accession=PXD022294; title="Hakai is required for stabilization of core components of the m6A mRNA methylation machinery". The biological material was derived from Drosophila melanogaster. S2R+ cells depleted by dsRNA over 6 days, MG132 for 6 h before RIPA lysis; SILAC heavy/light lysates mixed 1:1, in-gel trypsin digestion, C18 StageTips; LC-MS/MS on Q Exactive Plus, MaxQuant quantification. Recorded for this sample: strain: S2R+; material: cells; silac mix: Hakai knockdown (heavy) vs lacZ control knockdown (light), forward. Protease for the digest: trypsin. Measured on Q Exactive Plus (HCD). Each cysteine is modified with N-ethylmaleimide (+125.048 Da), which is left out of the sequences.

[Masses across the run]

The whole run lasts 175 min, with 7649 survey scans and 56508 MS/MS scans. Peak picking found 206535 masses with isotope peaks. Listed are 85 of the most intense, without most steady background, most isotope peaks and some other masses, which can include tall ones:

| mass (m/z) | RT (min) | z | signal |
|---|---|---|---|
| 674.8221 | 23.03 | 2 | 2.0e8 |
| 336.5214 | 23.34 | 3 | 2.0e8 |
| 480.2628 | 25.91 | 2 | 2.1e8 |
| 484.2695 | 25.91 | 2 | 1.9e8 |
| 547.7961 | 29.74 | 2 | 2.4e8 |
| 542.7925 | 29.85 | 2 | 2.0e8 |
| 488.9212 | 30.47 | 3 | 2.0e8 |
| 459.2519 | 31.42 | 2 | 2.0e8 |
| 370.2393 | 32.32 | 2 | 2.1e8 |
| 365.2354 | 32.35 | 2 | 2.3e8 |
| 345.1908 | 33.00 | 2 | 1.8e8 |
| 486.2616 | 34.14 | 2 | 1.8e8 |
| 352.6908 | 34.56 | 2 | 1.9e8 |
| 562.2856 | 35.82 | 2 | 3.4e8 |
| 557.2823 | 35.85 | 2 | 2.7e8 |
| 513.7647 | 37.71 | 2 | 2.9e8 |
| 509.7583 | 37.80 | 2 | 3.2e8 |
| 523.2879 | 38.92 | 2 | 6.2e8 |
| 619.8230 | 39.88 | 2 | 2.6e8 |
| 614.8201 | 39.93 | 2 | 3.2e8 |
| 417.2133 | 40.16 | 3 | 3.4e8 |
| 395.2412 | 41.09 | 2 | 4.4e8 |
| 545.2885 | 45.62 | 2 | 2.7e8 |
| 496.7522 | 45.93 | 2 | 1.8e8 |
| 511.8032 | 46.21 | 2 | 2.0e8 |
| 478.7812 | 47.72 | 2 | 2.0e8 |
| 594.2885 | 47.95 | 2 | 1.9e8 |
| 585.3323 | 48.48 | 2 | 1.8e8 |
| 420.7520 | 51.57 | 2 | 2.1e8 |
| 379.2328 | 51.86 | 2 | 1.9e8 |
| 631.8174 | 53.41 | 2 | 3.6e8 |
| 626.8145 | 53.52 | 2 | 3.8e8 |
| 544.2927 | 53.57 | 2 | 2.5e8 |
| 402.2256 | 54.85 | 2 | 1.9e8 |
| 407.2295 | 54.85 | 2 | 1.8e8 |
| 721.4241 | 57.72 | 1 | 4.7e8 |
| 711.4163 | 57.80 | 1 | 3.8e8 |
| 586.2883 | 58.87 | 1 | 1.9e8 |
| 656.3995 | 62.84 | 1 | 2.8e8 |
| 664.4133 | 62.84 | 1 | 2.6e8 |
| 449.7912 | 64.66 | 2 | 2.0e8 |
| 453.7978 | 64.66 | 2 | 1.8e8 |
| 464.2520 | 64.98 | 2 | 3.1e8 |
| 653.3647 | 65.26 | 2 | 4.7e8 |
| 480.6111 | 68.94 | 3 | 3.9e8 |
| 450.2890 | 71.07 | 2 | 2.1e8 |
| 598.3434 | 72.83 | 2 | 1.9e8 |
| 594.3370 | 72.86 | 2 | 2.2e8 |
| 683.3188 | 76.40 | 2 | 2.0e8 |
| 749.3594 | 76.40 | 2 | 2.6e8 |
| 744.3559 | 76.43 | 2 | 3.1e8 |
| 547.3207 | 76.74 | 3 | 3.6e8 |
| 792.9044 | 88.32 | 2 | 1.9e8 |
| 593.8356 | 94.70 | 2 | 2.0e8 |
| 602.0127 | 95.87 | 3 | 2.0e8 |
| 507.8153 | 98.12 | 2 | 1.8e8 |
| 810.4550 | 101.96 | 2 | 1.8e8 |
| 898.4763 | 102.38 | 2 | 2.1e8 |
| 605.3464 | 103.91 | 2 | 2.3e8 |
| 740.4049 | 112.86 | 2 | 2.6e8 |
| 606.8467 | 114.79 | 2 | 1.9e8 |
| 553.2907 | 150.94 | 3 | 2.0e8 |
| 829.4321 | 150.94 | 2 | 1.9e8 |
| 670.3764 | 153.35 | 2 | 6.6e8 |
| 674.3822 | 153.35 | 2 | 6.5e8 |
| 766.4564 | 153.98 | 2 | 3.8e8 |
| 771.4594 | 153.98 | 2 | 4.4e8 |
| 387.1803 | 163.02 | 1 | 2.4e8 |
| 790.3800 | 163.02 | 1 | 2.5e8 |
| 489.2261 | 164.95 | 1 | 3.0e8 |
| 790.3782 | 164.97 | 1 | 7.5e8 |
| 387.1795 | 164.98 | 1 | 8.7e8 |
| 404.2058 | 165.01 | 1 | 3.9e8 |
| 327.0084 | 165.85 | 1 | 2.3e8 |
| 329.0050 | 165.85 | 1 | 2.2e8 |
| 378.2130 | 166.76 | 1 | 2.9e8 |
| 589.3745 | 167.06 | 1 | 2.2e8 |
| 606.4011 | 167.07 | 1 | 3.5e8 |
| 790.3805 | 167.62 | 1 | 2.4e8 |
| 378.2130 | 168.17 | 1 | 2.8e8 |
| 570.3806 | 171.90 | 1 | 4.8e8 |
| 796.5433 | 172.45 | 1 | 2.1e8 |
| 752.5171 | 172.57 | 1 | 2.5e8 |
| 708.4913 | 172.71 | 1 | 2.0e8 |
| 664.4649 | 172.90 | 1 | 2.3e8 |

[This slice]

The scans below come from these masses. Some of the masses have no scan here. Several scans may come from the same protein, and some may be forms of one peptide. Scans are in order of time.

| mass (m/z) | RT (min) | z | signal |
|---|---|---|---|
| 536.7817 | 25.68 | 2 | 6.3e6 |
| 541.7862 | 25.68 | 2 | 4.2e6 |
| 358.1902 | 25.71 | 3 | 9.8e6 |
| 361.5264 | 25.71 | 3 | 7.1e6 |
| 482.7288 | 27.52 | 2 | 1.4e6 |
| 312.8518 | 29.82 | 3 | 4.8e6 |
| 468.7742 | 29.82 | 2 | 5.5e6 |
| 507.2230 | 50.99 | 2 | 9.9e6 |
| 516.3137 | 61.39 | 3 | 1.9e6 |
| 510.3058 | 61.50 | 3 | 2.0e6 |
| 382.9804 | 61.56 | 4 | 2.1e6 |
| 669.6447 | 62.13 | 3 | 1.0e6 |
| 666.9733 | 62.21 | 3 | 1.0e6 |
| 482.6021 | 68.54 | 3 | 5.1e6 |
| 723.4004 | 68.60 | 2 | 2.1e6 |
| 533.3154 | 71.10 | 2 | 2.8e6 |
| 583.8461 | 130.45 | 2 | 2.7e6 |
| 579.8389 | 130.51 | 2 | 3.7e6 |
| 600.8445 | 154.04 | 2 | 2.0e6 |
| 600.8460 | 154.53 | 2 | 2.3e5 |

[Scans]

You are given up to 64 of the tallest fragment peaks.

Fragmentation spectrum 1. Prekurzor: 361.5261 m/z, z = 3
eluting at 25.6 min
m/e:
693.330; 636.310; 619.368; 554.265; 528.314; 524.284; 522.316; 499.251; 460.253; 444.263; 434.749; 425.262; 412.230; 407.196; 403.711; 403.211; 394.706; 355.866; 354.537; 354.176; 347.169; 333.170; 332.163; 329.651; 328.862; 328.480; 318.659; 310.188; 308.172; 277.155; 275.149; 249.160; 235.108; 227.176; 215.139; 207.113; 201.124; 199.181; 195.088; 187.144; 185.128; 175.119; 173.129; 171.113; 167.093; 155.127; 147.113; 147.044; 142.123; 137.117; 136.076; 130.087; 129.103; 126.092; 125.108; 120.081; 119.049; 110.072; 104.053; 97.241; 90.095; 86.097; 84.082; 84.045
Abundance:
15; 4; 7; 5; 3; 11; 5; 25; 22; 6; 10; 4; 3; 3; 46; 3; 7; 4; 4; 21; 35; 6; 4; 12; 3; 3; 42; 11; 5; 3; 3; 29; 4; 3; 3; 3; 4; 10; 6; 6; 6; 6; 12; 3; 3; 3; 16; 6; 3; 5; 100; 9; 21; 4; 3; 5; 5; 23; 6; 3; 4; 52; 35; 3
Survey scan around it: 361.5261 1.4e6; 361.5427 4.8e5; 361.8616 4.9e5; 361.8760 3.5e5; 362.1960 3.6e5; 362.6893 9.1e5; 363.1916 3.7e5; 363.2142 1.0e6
Possible identities:
* YLLGHGQER[Label:13C(6)15N(4)]: very strong, 99%
Source protein: Phosphatidylinositol glycan anchor biosynthesis class T (PIG-T, Q9W3G0)
Peak annotations: 185.13 (y1), 499.25 (y4), 636.31 (y5), 318.66 (y5^2+), 693.33 (y6), 347.17 (y6^2+), 403.71 (y7^2+), 460.25 (y8^2+), 277.16 (b2), 394.71 (y7-18^2+), 249.16 (a2), 167.09 (int. GH-28), 171.11 (int. LG), 195.09 (int. GH), 199.18 (int. LL-28), 227.18 (int. LL), 308.17 (int. LGH), 84.05 (imm. E-18), 86.10 (imm. L/I), 110.07 (imm. H), 136.08 (imm. Y)

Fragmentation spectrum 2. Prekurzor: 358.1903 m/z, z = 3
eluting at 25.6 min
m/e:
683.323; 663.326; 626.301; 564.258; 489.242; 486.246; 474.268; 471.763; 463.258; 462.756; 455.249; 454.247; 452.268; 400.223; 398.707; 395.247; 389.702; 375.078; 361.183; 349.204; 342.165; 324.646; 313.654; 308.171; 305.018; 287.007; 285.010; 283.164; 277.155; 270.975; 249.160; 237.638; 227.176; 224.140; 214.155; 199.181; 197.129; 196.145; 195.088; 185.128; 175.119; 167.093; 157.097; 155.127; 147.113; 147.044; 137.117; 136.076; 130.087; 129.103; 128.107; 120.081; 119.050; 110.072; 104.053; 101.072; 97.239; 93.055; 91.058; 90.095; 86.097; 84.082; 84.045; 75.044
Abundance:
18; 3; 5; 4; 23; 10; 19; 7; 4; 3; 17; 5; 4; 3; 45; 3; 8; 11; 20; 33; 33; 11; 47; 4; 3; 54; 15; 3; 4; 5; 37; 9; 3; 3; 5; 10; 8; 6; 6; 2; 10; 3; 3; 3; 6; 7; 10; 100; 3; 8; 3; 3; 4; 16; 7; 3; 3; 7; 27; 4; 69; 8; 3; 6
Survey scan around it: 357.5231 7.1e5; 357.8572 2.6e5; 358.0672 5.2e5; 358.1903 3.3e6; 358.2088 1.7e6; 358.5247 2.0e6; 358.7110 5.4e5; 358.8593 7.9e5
Against scan 1, this peptide measures about 10.01 Da lighter. The peaks in common include that scan's b2. Moved by the same mass, divided by the ion's charge: scan 1's y1 to 175.12, y4 to 489.24, y5 to 626.30, y5^2+ to 313.65, y6 to 683.32.
Possible identities:
* YLLGHGQER: very strong, 99%
Source protein: Phosphatidylinositol glycan anchor biosynthesis class T (PIG-T, Q9W3G0)
Peak annotations: 175.12 (y1), 489.24 (y4), 626.30 (y5), 313.65 (y5^2+), 683.32 (y6), 342.17 (y6^2+), 398.71 (y7^2+), 455.25 (y8^2+), 277.16 (b2), 389.70 (y7-18^2+), 249.16 (a2), 167.09 (int. GH-28), 195.09 (int. GH), 199.18 (int. LL-28), 227.18 (int. LL), 308.17 (int. LGH), 84.05 (imm. E-18), 86.10 (imm. L/I), 101.07 (imm. Q), 110.07 (imm. H), 136.08 (imm. Y)

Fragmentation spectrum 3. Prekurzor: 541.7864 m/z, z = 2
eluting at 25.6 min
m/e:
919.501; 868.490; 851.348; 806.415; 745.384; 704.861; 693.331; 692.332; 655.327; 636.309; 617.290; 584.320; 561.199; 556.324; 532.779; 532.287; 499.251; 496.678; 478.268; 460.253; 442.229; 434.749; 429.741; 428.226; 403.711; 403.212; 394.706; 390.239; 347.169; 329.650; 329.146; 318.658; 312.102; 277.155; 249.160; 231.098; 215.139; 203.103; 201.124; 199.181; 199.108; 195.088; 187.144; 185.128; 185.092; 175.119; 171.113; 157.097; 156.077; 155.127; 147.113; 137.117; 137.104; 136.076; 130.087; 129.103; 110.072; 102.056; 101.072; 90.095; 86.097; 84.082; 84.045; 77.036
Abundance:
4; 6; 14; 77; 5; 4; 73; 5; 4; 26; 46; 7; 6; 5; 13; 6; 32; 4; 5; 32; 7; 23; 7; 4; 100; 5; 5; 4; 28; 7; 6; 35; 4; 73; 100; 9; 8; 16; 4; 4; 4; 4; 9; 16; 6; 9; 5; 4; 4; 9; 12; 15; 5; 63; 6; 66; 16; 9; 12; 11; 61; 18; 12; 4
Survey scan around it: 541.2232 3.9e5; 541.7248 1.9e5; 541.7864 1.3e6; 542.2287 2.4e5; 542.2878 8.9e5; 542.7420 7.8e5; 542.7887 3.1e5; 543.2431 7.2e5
Same neutral mass as scan 1, at another charge and at about the same time. Shared peaks include that scan's y1, y4, y5, y5^2+, y6, y6^2+, y7^2+ and y8^2+.
Possible identities:
* YLLGHGQER[Label:13C(6)15N(4)]: very strong, 99%
Source protein: Phosphatidylinositol glycan anchor biosynthesis class T (PIG-T, Q9W3G0)
Peak annotations: 185.13 (y1), 442.23 (y3), 499.25 (y4), 636.31 (y5), 318.66 (y5^2+), 693.33 (y6), 347.17 (y6^2+), 806.42 (y7), 403.71 (y7^2+), 919.50 (y8), 460.25 (y8^2+), 277.16 (b2), 390.24 (b3), 584.32 (b5), 394.71 (y7-18^2+), 249.16 (a2), 556.32 (a5), 532.78 (precursor-18^2+), 171.11 (int. LG), 195.09 (int. GH), 84.05 (imm. E-18), 86.10 (imm. L/I), 101.07 (imm. Q), 102.06 (imm. E), 110.07 (imm. H), 136.08 (imm. Y)

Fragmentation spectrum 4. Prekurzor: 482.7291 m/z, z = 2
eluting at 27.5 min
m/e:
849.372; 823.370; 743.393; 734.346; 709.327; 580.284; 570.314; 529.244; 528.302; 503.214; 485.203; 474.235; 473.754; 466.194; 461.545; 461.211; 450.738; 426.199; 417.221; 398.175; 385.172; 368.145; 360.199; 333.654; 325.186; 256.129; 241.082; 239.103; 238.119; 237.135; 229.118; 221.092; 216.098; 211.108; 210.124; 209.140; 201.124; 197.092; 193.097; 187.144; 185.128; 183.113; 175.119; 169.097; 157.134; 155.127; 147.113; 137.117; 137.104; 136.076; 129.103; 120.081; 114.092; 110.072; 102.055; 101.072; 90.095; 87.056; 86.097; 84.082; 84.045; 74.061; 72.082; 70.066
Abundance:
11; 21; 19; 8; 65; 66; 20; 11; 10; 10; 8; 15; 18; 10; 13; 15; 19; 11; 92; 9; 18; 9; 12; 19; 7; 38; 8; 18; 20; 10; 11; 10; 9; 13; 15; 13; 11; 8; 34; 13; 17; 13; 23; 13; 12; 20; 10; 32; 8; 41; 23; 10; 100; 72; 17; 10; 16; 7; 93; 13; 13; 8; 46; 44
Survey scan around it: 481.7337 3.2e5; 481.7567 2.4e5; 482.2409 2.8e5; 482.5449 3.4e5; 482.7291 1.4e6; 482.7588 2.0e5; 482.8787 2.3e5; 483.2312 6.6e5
Possible identities:
* [Acetyl]-VNEYGGQR: moderate, 70%
Source protein: Phosphatidylinositol glycan anchor biosynthesis class T (PIG-T, Q9W3G0), if the peptide is right
Peak annotations: 175.12 (y1), 360.20 (y3), 417.22 (y4), 580.28 (y5), 709.33 (y6), 823.37 (y7), 256.13 (b2), 385.17 (b3), 238.12 (b2-18), 239.10 (b2-17), 368.15 (b3-17), 114.09 (a1), 193.10 (int. YG-28), 221.09 (int. YG), 72.08 (imm. V), 84.05 (imm. E-18), 87.06 (imm. N), 101.07 (imm. Q), 102.06 (imm. E), 136.08 (imm. Y)

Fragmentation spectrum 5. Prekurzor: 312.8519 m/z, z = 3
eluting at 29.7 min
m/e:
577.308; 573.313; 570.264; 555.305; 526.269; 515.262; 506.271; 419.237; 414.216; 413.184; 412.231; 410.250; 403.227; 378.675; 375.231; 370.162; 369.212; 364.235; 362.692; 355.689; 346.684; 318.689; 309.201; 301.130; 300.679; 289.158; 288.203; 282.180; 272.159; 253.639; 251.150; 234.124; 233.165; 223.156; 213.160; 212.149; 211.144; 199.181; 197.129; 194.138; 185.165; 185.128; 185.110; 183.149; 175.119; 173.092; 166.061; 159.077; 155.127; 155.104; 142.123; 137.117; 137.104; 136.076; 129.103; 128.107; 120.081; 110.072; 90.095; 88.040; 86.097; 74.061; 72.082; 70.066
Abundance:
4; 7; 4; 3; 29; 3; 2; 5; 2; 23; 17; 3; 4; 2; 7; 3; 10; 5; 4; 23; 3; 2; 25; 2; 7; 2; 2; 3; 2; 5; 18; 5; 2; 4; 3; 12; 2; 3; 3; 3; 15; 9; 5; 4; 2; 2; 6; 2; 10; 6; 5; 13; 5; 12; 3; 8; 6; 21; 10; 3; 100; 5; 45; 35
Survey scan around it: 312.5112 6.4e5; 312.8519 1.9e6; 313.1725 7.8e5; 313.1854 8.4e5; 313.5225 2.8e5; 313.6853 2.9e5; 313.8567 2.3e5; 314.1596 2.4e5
Possible identities:
* LLHYTPGK[Label:13C(6)15N(2)]: very strong, 99%
Source protein: Phosphatidylinositol glycan anchor biosynthesis class T (PIG-T, Q9W3G0)
Peak annotations: 155.13 (y1), 212.15 (y2), 309.20 (y3), 155.10 (y3^2+), 410.25 (y4), 573.31 (y5), 355.69 (y6^2+), 412.23 (y7^2+), 364.24 (b3), 137.12 (y1-18), 194.14 (y2-18), 555.31 (y5-18), 346.68 (y6-18^2+), 403.23 (y7-18^2+), 199.18 (a2), 223.16 (int. LH-28), 251.15 (int. LH), 301.13 (int. HY), 414.22 (int. LHY), 515.26 (int. LHYT), 70.07 (imm. P), 74.06 (imm. T), 86.10 (imm. L/I), 110.07 (imm. H), 136.08 (imm. Y)

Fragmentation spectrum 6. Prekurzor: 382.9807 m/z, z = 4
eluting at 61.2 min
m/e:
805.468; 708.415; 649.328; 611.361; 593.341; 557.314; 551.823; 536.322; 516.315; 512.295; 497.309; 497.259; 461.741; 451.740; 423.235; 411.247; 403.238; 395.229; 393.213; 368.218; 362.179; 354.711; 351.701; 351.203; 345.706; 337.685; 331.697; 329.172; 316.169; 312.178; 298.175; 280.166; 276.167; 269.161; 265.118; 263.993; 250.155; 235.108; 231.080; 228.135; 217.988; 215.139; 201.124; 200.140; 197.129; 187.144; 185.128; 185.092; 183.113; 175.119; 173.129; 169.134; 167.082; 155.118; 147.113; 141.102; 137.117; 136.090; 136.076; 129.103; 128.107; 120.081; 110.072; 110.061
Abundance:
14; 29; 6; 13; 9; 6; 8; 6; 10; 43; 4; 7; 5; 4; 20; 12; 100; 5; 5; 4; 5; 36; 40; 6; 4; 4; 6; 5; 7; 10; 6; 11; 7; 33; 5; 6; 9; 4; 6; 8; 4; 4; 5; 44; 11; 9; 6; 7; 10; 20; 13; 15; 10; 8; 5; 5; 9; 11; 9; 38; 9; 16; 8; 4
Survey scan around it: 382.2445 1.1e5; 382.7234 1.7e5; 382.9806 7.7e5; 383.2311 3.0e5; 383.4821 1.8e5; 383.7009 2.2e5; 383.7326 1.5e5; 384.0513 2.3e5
Possible identities:
* NLAKPSLPPVTVHR: very strong, 99%
Source protein: Phosphatidylinositol glycan anchor biosynthesis class T (PIG-T, Q9W3G0)
Peak annotations: 175.12 (y1), 312.18 (y2), 411.25 (y3), 512.30 (y4), 708.42 (y6), 354.71 (y6^2+), 805.47 (y7), 403.24 (y7^2+), 269.16 (y7^3+), 551.82 (y10^2+), 368.22 (y10^3+), 228.14 (b2), 345.71 (y6-18^2+), 593.34 (b6-18), 200.14 (a2), 167.08 (int. PS-18), 169.13 (int. PV-28), 173.13 (int. SL-28), 183.11 (int. SL-18), 185.09 (int. PS), 185.13 (int. LA), 197.13 (int. PV), 201.12 (int. SL), 280.17 (int. PSL-18), 298.18 (int. PSL), 395.23 (int. PSLP), 110.07 (imm. H)

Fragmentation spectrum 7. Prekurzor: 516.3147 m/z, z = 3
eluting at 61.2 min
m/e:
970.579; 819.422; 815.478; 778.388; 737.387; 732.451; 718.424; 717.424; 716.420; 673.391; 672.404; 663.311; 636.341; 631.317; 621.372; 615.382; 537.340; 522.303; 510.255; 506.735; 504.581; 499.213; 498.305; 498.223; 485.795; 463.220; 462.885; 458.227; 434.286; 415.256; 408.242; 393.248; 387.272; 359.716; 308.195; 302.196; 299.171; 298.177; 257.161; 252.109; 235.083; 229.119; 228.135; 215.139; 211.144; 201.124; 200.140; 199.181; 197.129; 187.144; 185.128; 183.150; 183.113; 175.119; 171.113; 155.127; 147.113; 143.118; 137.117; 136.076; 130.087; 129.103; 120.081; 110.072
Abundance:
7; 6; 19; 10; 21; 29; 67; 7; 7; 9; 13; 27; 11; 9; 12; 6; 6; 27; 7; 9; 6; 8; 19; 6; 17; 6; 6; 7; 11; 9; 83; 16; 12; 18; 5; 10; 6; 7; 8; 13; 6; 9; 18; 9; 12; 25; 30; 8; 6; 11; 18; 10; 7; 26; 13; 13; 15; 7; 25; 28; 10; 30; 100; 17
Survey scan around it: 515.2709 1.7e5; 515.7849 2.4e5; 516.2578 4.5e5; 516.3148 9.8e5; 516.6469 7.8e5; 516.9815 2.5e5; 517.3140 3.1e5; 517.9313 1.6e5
Possible identities:
* NLAK[Label:13C(6)15N(2)]PSLPPVTVHR[Label:13C(6)15N(4)]: very strong, 99%
Source protein: Phosphatidylinositol glycan anchor biosynthesis class T (PIG-T, Q9W3G0)
Peak annotations: 185.13 (y1), 522.30 (y4), 621.37 (y5), 718.42 (y6), 359.72 (y6^2+), 815.48 (y7), 408.24 (y7^2+), 228.14 (b2), 299.17 (b3), 732.45 (b7), 415.26 (b8^2+), 673.39 (b13-17^2+), 200.14 (a2), 298.18 (int. PSL), 308.20 (int. LPP), 434.29 (int. K[Label:13C(6)15N(2)]PSL), 110.07 (imm. H)

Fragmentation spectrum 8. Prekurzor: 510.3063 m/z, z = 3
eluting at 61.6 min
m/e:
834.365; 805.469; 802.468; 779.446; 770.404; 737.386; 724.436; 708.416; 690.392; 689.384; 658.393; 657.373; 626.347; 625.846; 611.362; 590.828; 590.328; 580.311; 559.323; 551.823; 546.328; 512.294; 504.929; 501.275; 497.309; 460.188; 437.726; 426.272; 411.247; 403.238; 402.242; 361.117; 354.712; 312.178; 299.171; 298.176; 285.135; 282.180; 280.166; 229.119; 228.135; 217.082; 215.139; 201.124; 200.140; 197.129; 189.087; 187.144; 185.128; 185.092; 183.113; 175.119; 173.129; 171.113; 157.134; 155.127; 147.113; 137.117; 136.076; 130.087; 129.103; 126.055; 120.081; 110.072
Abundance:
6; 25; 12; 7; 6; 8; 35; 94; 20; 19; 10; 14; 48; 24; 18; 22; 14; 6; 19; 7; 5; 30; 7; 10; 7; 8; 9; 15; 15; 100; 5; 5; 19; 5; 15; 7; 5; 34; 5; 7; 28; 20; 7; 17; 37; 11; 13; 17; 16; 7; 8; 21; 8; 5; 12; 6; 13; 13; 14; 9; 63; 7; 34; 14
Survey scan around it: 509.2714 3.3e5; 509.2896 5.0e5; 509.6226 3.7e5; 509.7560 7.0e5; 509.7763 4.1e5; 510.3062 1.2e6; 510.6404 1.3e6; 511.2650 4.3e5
The same neutral mass as scan 6, in a different charge state and at about the same time. Recurring here: that scan's y2, y3, y4, y6, y6^2+, y7, y7^2+ and y10^2+.
Possible identities:
* NLAKPSLPPVTVHR: very strong, 99%
Source protein: Phosphatidylinositol glycan anchor biosynthesis class T (PIG-T, Q9W3G0)
Peak annotations: 175.12 (y1), 312.18 (y2), 411.25 (y3), 512.29 (y4), 708.42 (y6), 354.71 (y6^2+), 805.47 (y7), 403.24 (y7^2+), 551.82 (y10^2+), 228.14 (b2), 299.17 (b3), 724.44 (b7), 402.24 (b8-18^2+), 200.14 (a2), 157.13 (int. LA-28), 173.13 (int. SL-28), 183.11 (int. SL-18), 185.09 (int. PS), 185.13 (int. LA), 197.13 (int. PV), 201.12 (int. SL), 280.17 (int. PSL-18), 298.18 (int. PSL), 426.27 (int. KPSL), 110.07 (imm. H)

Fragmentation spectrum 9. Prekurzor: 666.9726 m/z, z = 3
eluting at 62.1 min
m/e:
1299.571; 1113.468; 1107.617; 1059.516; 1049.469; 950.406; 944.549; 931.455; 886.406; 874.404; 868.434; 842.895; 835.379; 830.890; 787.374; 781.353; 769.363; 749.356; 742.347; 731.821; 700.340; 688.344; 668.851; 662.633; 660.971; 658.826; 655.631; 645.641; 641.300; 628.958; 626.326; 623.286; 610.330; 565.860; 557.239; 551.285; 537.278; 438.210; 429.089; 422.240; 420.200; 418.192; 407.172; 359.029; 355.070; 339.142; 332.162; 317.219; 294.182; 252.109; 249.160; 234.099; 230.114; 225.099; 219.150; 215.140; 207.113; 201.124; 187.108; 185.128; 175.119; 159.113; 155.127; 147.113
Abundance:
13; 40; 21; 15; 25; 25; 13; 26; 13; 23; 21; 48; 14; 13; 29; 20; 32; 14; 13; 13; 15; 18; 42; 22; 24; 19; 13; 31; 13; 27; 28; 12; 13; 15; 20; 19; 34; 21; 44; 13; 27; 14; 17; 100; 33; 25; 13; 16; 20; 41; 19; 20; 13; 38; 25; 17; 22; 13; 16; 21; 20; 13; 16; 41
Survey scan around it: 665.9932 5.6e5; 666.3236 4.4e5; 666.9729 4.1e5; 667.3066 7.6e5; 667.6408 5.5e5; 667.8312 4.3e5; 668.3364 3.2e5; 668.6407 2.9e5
Possible identities:
* GGHSVVYSVYDM[Oxidation]HEQFK: very strong, 99%
Source protein: Phosphatidylinositol glycan anchor biosynthesis class T (PIG-T, Q9W3G0)
Peak annotations: 147.11 (y1), 294.18 (y2), 422.24 (y3), 551.29 (y4), 688.34 (y5), 835.38 (y6), 418.19 (y6^2+), 950.41 (y7), 1113.47 (y8), 557.24 (y8^2+), 1299.57 (y10), 731.82 (y11^2+), 781.35 (y12^2+), 830.89 (y13^2+), 874.40 (y14^2+), 628.96 (y15^3+), 252.11 (b3), 339.14 (b4), 438.21 (b5), 537.28 (b6), 700.34 (b7), 787.37 (b8), 886.41 (y7-64), 1049.47 (y8-64), 749.36 (y12-64^2+), 234.10 (b3-18), 420.20 (b5-18), 769.36 (b8-18), 868.43 (b9-18), 645.64 (precursor-64^3+), 660.97 (precursor-18^3+), 159.11 (int. SV-28), 187.11 (int. SV), 225.10 (int. HS)

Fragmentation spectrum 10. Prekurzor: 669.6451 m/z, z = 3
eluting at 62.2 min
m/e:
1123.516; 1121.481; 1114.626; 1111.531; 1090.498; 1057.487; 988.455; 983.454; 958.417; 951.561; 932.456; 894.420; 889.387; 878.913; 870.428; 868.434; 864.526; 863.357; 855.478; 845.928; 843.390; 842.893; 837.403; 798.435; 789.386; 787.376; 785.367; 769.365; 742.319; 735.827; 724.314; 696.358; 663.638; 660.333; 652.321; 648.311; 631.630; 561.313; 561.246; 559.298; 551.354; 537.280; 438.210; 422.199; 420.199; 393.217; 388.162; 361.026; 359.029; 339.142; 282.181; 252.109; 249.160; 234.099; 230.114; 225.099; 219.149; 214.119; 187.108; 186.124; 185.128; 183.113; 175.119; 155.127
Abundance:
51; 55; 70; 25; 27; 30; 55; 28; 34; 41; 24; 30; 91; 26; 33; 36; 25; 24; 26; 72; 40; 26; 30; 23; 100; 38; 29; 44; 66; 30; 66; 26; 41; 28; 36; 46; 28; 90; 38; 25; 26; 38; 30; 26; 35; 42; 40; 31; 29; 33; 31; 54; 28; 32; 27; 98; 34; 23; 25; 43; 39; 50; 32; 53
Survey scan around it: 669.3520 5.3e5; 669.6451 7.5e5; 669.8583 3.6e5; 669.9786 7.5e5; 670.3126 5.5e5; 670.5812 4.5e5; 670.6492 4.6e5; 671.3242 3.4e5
Against scan 9, the neutral mass is about 8.02 Da heavier. Shared peaks include scan 9's b3, b4, b5, b6 and b8. Shifted by that mass, divided by the ion's charge: that scan's y1 to 155.13, y4 to 559.30, y5 to 696.36, y6 to 843.39, y6^2+ to 422.20.
Possible identities:
* GGHSVVYSVYDM[Oxidation]HEQFK[Label:13C(6)15N(2)]: very strong, 99%
Source protein: Phosphatidylinositol glycan anchor biosynthesis class T (PIG-T, Q9W3G0)
Peak annotations: 155.13 (y1), 559.30 (y4), 696.36 (y5), 843.39 (y6), 422.20 (y6^2+), 958.42 (y7), 1121.48 (y8), 561.25 (y8^2+), 735.83 (y11^2+), 785.37 (y12^2+), 631.63 (y15^3+), 252.11 (b3), 339.14 (b4), 438.21 (b5), 537.28 (b6), 787.38 (b8), 894.42 (y7-64), 1057.49 (y8-64), 234.10 (b3-18), 420.20 (b5-18), 769.37 (b8-18), 868.43 (b9-18), 648.31 (precursor-64^3+), 663.64 (precursor-18^3+)

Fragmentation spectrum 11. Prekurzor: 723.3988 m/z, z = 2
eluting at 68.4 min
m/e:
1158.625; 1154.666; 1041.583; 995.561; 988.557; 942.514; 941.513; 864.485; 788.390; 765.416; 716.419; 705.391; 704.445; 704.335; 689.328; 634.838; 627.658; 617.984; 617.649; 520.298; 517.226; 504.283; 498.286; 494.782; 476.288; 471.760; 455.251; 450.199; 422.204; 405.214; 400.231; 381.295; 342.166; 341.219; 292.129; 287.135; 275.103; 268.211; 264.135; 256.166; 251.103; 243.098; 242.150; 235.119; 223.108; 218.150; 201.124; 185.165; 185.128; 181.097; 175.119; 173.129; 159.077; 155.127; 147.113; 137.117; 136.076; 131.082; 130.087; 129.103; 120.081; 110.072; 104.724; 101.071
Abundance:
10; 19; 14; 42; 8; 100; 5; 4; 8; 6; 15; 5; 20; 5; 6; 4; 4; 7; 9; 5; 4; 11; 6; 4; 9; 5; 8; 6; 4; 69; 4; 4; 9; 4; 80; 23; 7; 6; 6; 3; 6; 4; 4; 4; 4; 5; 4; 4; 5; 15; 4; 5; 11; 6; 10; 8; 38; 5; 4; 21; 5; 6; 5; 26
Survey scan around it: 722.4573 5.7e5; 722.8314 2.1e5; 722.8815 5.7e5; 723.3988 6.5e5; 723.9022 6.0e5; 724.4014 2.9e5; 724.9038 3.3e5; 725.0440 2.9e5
Possible identities:
* YQLVPEPVHEVK[Label:13C(6)15N(2)]: very strong, 99%
Source protein: Phosphatidylinositol glycan anchor biosynthesis class T (PIG-T, Q9W3G0)
Peak annotations: 155.13 (y1), 520.30 (y4), 716.42 (y6), 942.51 (y8), 471.76 (y8^2+), 1041.58 (y9), 1154.67 (y10), 292.13 (b2), 405.21 (b3), 504.28 (b4), 137.12 (y1-18), 275.10 (b2-17), 264.14 (a2), 476.29 (a4), 242.15 (int. QL), 341.22 (int. QLV), 689.33 (int. PEPVHE), 101.07 (imm. Q), 110.07 (imm. H), 136.08 (imm. Y)

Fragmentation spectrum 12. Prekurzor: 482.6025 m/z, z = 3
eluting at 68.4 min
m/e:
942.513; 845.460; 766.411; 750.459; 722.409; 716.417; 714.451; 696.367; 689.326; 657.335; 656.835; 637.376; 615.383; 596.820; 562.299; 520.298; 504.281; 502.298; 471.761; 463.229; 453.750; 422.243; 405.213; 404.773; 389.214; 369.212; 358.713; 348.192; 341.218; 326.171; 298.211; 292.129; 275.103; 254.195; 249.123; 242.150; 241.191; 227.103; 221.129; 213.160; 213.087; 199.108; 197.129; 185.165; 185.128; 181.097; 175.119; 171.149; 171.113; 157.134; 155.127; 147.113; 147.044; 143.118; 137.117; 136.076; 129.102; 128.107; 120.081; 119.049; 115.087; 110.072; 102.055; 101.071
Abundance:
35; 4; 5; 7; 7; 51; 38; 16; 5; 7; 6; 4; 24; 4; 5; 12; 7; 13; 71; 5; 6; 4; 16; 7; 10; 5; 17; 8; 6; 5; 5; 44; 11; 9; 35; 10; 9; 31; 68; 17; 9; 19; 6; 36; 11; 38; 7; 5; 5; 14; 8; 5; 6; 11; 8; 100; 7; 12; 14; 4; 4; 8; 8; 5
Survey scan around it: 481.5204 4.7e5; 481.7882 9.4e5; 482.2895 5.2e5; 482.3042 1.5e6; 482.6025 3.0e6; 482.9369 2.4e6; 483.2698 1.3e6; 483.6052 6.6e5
Same neutral mass as scan 11, at another charge and at about the same time. Shared peaks include scan 11's b2, b3, b4, y1, y4, y6, y8 and y8^2+.
Possible identities:
* YQLVPEPVHEVK[Label:13C(6)15N(2)]: very strong, 99%
Source protein: Phosphatidylinositol glycan anchor biosynthesis class T (PIG-T, Q9W3G0)
Peak annotations: 155.13 (y1), 254.20 (y2), 520.30 (y4), 716.42 (y6), 358.71 (y6^2+), 845.46 (y7), 942.51 (y8), 471.76 (y8^2+), 292.13 (b2), 405.21 (b3), 504.28 (b4), 137.12 (y1-18), 275.10 (b2-17), 326.17 (int. VPE), 341.22 (int. QLV), 463.23 (int. EPVH), 562.30 (int. PVHEV), 689.33 (int. PEPVHE), 101.07 (imm. Q), 102.06 (imm. E), 110.07 (imm. H), 136.08 (imm. Y)

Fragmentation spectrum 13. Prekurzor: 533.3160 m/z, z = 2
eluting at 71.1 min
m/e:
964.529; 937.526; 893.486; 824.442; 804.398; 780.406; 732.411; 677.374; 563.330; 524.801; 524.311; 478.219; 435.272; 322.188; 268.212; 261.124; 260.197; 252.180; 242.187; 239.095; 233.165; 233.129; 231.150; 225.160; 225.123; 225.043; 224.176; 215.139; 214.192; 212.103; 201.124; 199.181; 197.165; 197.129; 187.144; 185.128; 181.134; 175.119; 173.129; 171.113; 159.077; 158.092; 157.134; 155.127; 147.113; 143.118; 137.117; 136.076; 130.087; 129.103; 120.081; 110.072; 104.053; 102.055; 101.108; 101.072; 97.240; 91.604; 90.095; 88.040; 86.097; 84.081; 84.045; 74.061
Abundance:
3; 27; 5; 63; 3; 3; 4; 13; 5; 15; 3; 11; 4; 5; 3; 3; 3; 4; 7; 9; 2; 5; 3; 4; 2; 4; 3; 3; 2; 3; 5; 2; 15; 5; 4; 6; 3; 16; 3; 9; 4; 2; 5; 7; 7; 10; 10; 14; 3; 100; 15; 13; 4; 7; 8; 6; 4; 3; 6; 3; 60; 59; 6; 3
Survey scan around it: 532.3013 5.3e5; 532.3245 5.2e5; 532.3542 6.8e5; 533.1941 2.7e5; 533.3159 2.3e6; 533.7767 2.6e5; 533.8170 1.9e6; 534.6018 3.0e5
Possible identities:
* KIFNQLFR: very strong, 99%
Source protein: Phosphatidylinositol glycan anchor biosynthesis class T (PIG-T, Q9W3G0)
Peak annotations: 175.12 (y1), 322.19 (y2), 435.27 (y3), 563.33 (y4), 677.37 (y5), 824.44 (y6), 937.53 (y7), 242.19 (b2), 158.09 (y1-17), 224.18 (b2-18), 225.16 (b2-17), 101.11 (a1), 214.19 (a2), 524.31 (precursor-18^2+), 524.80 (precursor-17^2+), 84.05 (imm. Q-17), 84.08 (imm. K-17), 86.10 (imm. L/I), 101.07 (imm. Q), 120.08 (imm. F)

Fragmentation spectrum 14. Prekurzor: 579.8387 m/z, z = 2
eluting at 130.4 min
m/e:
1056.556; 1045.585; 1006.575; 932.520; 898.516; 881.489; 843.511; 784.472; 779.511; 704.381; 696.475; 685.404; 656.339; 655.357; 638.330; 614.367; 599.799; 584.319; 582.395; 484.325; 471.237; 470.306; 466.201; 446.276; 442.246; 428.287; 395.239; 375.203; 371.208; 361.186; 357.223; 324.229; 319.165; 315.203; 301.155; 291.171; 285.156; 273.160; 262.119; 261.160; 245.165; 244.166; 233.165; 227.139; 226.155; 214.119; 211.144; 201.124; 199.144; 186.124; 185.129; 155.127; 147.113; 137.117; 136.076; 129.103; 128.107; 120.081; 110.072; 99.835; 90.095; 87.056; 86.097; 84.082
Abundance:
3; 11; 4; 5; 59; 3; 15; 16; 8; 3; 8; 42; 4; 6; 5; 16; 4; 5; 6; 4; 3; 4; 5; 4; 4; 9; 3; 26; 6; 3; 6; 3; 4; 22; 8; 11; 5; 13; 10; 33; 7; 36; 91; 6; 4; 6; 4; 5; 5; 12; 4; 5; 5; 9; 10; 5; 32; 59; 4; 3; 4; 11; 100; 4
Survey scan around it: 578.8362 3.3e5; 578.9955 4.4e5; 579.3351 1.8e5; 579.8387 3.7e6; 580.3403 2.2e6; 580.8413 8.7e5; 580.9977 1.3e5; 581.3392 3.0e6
Possible identities:
* LFNVAWLAPK: very strong, 99%
Source protein: Phosphatidylinositol glycan anchor biosynthesis class T (PIG-T, Q9W3G0)
Peak annotations: 147.11 (y1), 244.17 (y2), 315.20 (y3), 428.29 (y4), 614.37 (y5), 685.40 (y6), 784.47 (y7), 898.52 (y8), 1045.59 (y9), 261.16 (b2), 375.20 (b3), 129.10 (y1-18), 226.16 (y2-18), 227.14 (y2-17), 881.49 (y8-17), 233.17 (a2), 185.13 (int. LA), 186.12 (int. NV-28), 214.12 (int. NV), 262.12 (int. FN), 285.16 (int. NVA), 361.19 (int. FNV), 371.21 (int. AWL), 442.25 (int. AWLA), 471.24 (int. NVAW), 84.08 (imm. K-17), 86.10 (imm. L/I), 87.06 (imm. N), 120.08 (imm. F)

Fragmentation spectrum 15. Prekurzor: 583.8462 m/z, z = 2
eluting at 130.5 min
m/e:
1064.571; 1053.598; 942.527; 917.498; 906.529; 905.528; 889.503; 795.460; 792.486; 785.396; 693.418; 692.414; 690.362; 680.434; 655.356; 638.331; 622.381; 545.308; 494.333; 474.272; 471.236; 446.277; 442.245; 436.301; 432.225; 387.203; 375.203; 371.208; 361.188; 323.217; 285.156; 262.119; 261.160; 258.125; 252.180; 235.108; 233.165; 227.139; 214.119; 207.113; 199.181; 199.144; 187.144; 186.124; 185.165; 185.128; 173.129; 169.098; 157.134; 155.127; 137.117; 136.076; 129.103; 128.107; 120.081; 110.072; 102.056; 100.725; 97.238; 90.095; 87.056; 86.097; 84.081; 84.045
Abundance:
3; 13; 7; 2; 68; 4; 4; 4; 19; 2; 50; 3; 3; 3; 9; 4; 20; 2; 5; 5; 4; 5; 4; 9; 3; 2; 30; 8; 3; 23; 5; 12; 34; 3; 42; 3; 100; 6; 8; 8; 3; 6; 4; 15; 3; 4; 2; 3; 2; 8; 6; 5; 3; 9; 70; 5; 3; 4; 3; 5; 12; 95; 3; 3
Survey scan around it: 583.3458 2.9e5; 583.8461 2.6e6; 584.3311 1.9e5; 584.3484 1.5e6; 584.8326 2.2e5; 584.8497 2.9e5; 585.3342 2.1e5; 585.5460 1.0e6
Against scan 14, this peptide measures about 8.01 Da heavier. The peaks in common include that scan's b2 and b3. Moved by the same mass: that scan's y1 to 155.13, y2 to 252.18, y3 to 323.22, y4 to 436.30, y5 to 622.38.
Possible identities:
* LFNVAWLAPK[Label:13C(6)15N(2)]: very strong, 99%
Source protein: Phosphatidylinositol glycan anchor biosynthesis class T (PIG-T, Q9W3G0)
Peak annotations: 155.13 (y1), 252.18 (y2), 323.22 (y3), 436.30 (y4), 622.38 (y5), 693.42 (y6), 792.49 (y7), 906.53 (y8), 1053.60 (y9), 261.16 (b2), 375.20 (b3), 474.27 (b4), 545.31 (b5), 137.12 (y1-18), 889.50 (y8-17), 233.17 (a2), 446.28 (a4), 157.13 (int. LA-28), 169.10 (int. AP), 185.13 (int. LA), 186.12 (int. NV-28), 214.12 (int. NV), 258.13 (int. AW), 262.12 (int. FN), 285.16 (int. NVA), 361.19 (int. FNV), 371.21 (int. AWL), 432.23 (int. FNVA), 442.25 (int. AWLA), 471.24 (int. NVAW), 86.10 (imm. L/I), 87.06 (imm. N), 120.08 (imm. F)

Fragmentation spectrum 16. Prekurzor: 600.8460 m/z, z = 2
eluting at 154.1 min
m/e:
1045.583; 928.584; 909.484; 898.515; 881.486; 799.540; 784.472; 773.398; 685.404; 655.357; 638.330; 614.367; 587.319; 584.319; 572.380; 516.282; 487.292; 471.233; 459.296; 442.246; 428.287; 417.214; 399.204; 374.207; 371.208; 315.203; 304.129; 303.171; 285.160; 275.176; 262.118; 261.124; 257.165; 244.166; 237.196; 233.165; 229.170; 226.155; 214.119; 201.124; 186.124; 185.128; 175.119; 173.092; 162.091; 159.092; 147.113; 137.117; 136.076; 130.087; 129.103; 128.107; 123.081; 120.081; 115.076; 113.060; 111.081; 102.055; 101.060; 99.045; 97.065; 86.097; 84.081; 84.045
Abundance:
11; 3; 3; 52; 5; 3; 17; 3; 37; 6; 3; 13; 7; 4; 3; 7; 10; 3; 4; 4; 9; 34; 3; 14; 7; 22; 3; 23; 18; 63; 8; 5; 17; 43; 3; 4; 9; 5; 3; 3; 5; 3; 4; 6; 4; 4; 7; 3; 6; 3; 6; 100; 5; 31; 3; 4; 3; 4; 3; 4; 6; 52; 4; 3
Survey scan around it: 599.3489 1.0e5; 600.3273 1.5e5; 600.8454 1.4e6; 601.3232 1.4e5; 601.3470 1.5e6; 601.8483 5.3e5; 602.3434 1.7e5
Compared with scan 14, this peptide measures about 42.01 Da heavier. Shared peaks include that scan's y2, y3, y4, y5, y6, y7, y8 and y9. Moved by the same mass: that scan's b2 to 303.17, b3 to 417.21.
Possible identities:
* [Acetyl]-LFNVAWLAPK: strong, 85%
Source protein: Phosphatidylinositol glycan anchor biosynthesis class T (PIG-T, Q9W3G0)
Peak annotations: 147.11 (y1), 244.17 (y2), 315.20 (y3), 428.29 (y4), 614.37 (y5), 685.40 (y6), 784.47 (y7), 898.52 (y8), 1045.58 (y9), 303.17 (b2), 417.21 (b3), 516.28 (b4), 587.32 (b5), 773.40 (b6), 129.10 (y1-18), 130.09 (y1-17), 226.16 (y2-18), 881.49 (y8-17), 285.16 (b2-18), 399.20 (b3-18), 128.11 (a1), 275.18 (a2), 185.13 (int. LA), 186.12 (int. NV-28), 214.12 (int. NV), 262.12 (int. FN), 371.21 (int. AWL), 442.25 (int. AWLA), 471.23 (int. NVAW), 84.08 (imm. K-17), 86.10 (imm. L/I), 120.08 (imm. F), 159.09 (imm. W)

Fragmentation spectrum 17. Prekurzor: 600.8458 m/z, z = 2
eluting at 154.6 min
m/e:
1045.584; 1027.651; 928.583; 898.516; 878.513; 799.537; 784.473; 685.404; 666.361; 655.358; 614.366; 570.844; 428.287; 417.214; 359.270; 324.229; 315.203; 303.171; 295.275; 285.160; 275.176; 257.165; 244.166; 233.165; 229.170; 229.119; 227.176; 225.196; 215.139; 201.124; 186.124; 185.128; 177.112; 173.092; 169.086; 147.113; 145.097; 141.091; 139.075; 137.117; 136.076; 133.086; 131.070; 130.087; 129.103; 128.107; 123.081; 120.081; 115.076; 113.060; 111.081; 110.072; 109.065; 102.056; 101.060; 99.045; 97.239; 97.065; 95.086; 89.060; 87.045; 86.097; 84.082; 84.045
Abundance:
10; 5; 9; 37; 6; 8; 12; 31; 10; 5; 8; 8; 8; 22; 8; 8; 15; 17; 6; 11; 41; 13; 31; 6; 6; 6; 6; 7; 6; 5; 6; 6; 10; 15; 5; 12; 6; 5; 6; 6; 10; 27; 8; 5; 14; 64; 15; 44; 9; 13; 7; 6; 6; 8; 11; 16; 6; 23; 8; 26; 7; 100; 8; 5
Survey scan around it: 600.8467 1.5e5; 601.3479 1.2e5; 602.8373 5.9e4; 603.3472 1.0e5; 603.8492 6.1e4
Same precursor as scan 16 and at about the same time. Shared peaks include that scan's y2, y3, y4, y5, y6, y7, y8 and y9.
Possible identities:
* [Acetyl]-LFNVAWLAPK: moderate, 75%
Source protein: Phosphatidylinositol glycan anchor biosynthesis class T (PIG-T, Q9W3G0), if the peptide is right
Peak annotations: 147.11 (y1), 244.17 (y2), 315.20 (y3), 428.29 (y4), 614.37 (y5), 685.40 (y6), 784.47 (y7), 898.52 (y8), 1045.58 (y9), 303.17 (b2), 417.21 (b3), 129.10 (y1-18), 130.09 (y1-17), 285.16 (b2-18), 128.11 (a1), 275.18 (a2), 185.13 (int. LA), 84.08 (imm. K-17), 86.10 (imm. L/I), 120.08 (imm. F)

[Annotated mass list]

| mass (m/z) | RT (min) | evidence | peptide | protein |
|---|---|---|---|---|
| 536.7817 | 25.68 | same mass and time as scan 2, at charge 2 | YLLGHGQER | PIG-T |
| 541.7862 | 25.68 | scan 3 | YLLGHGQER[Label:13C(6)15N(4)] | PIG-T |
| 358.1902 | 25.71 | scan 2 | YLLGHGQER | PIG-T |
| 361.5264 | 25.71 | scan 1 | YLLGHGQER[Label:13C(6)15N(4)] | PIG-T |
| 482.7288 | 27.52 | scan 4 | [Acetyl]-VNEYGGQR (uncertain) | PIG-T, if the peptide is right |
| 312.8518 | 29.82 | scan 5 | LLHYTPGK[Label:13C(6)15N(2)] | PIG-T |
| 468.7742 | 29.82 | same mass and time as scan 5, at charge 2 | LLHYTPGK[Label:13C(6)15N(2)] | PIG-T |
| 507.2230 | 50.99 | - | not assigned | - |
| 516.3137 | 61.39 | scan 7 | NLAK[Label:13C(6)15N(2)]PSLPPVTVHR[Label:13C(6)15N(4)] | PIG-T |
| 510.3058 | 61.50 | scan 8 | NLAKPSLPPVTVHR | PIG-T |
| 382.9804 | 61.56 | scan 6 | NLAKPSLPPVTVHR | PIG-T |
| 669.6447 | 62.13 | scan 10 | GGHSVVYSVYDM[Oxidation]HEQFK[Label:13C(6)15N(2)] | PIG-T |
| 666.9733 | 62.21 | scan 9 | GGHSVVYSVYDM[Oxidation]HEQFK | PIG-T |
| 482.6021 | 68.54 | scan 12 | YQLVPEPVHEVK[Label:13C(6)15N(2)] | PIG-T |
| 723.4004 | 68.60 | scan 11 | YQLVPEPVHEVK[Label:13C(6)15N(2)] | PIG-T |
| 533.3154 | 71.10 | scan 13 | KIFNQLFR | PIG-T |
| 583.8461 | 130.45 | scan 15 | LFNVAWLAPK[Label:13C(6)15N(2)] | PIG-T |
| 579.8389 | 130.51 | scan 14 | LFNVAWLAPK | PIG-T |
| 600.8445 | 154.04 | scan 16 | [Acetyl]-LFNVAWLAPK | PIG-T |
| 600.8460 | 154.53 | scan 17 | [Acetyl]-LFNVAWLAPK (uncertain) | PIG-T, if the peptide is right |

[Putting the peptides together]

- Scans 1, 2, 3, 5, 6, 7, 8, 9, 10, 11, 12, 13, 14, 15 and 16: 7 peptides of Phosphatidylinositol glycan anchor biosynthesis class T (PIG-T, Q9W3G0). These scans cover residues 289-300, 304-320, 326-335, 342-364, 419-426 and 570-577 of its 633 residues. Scans 4 and 17 may belong here too.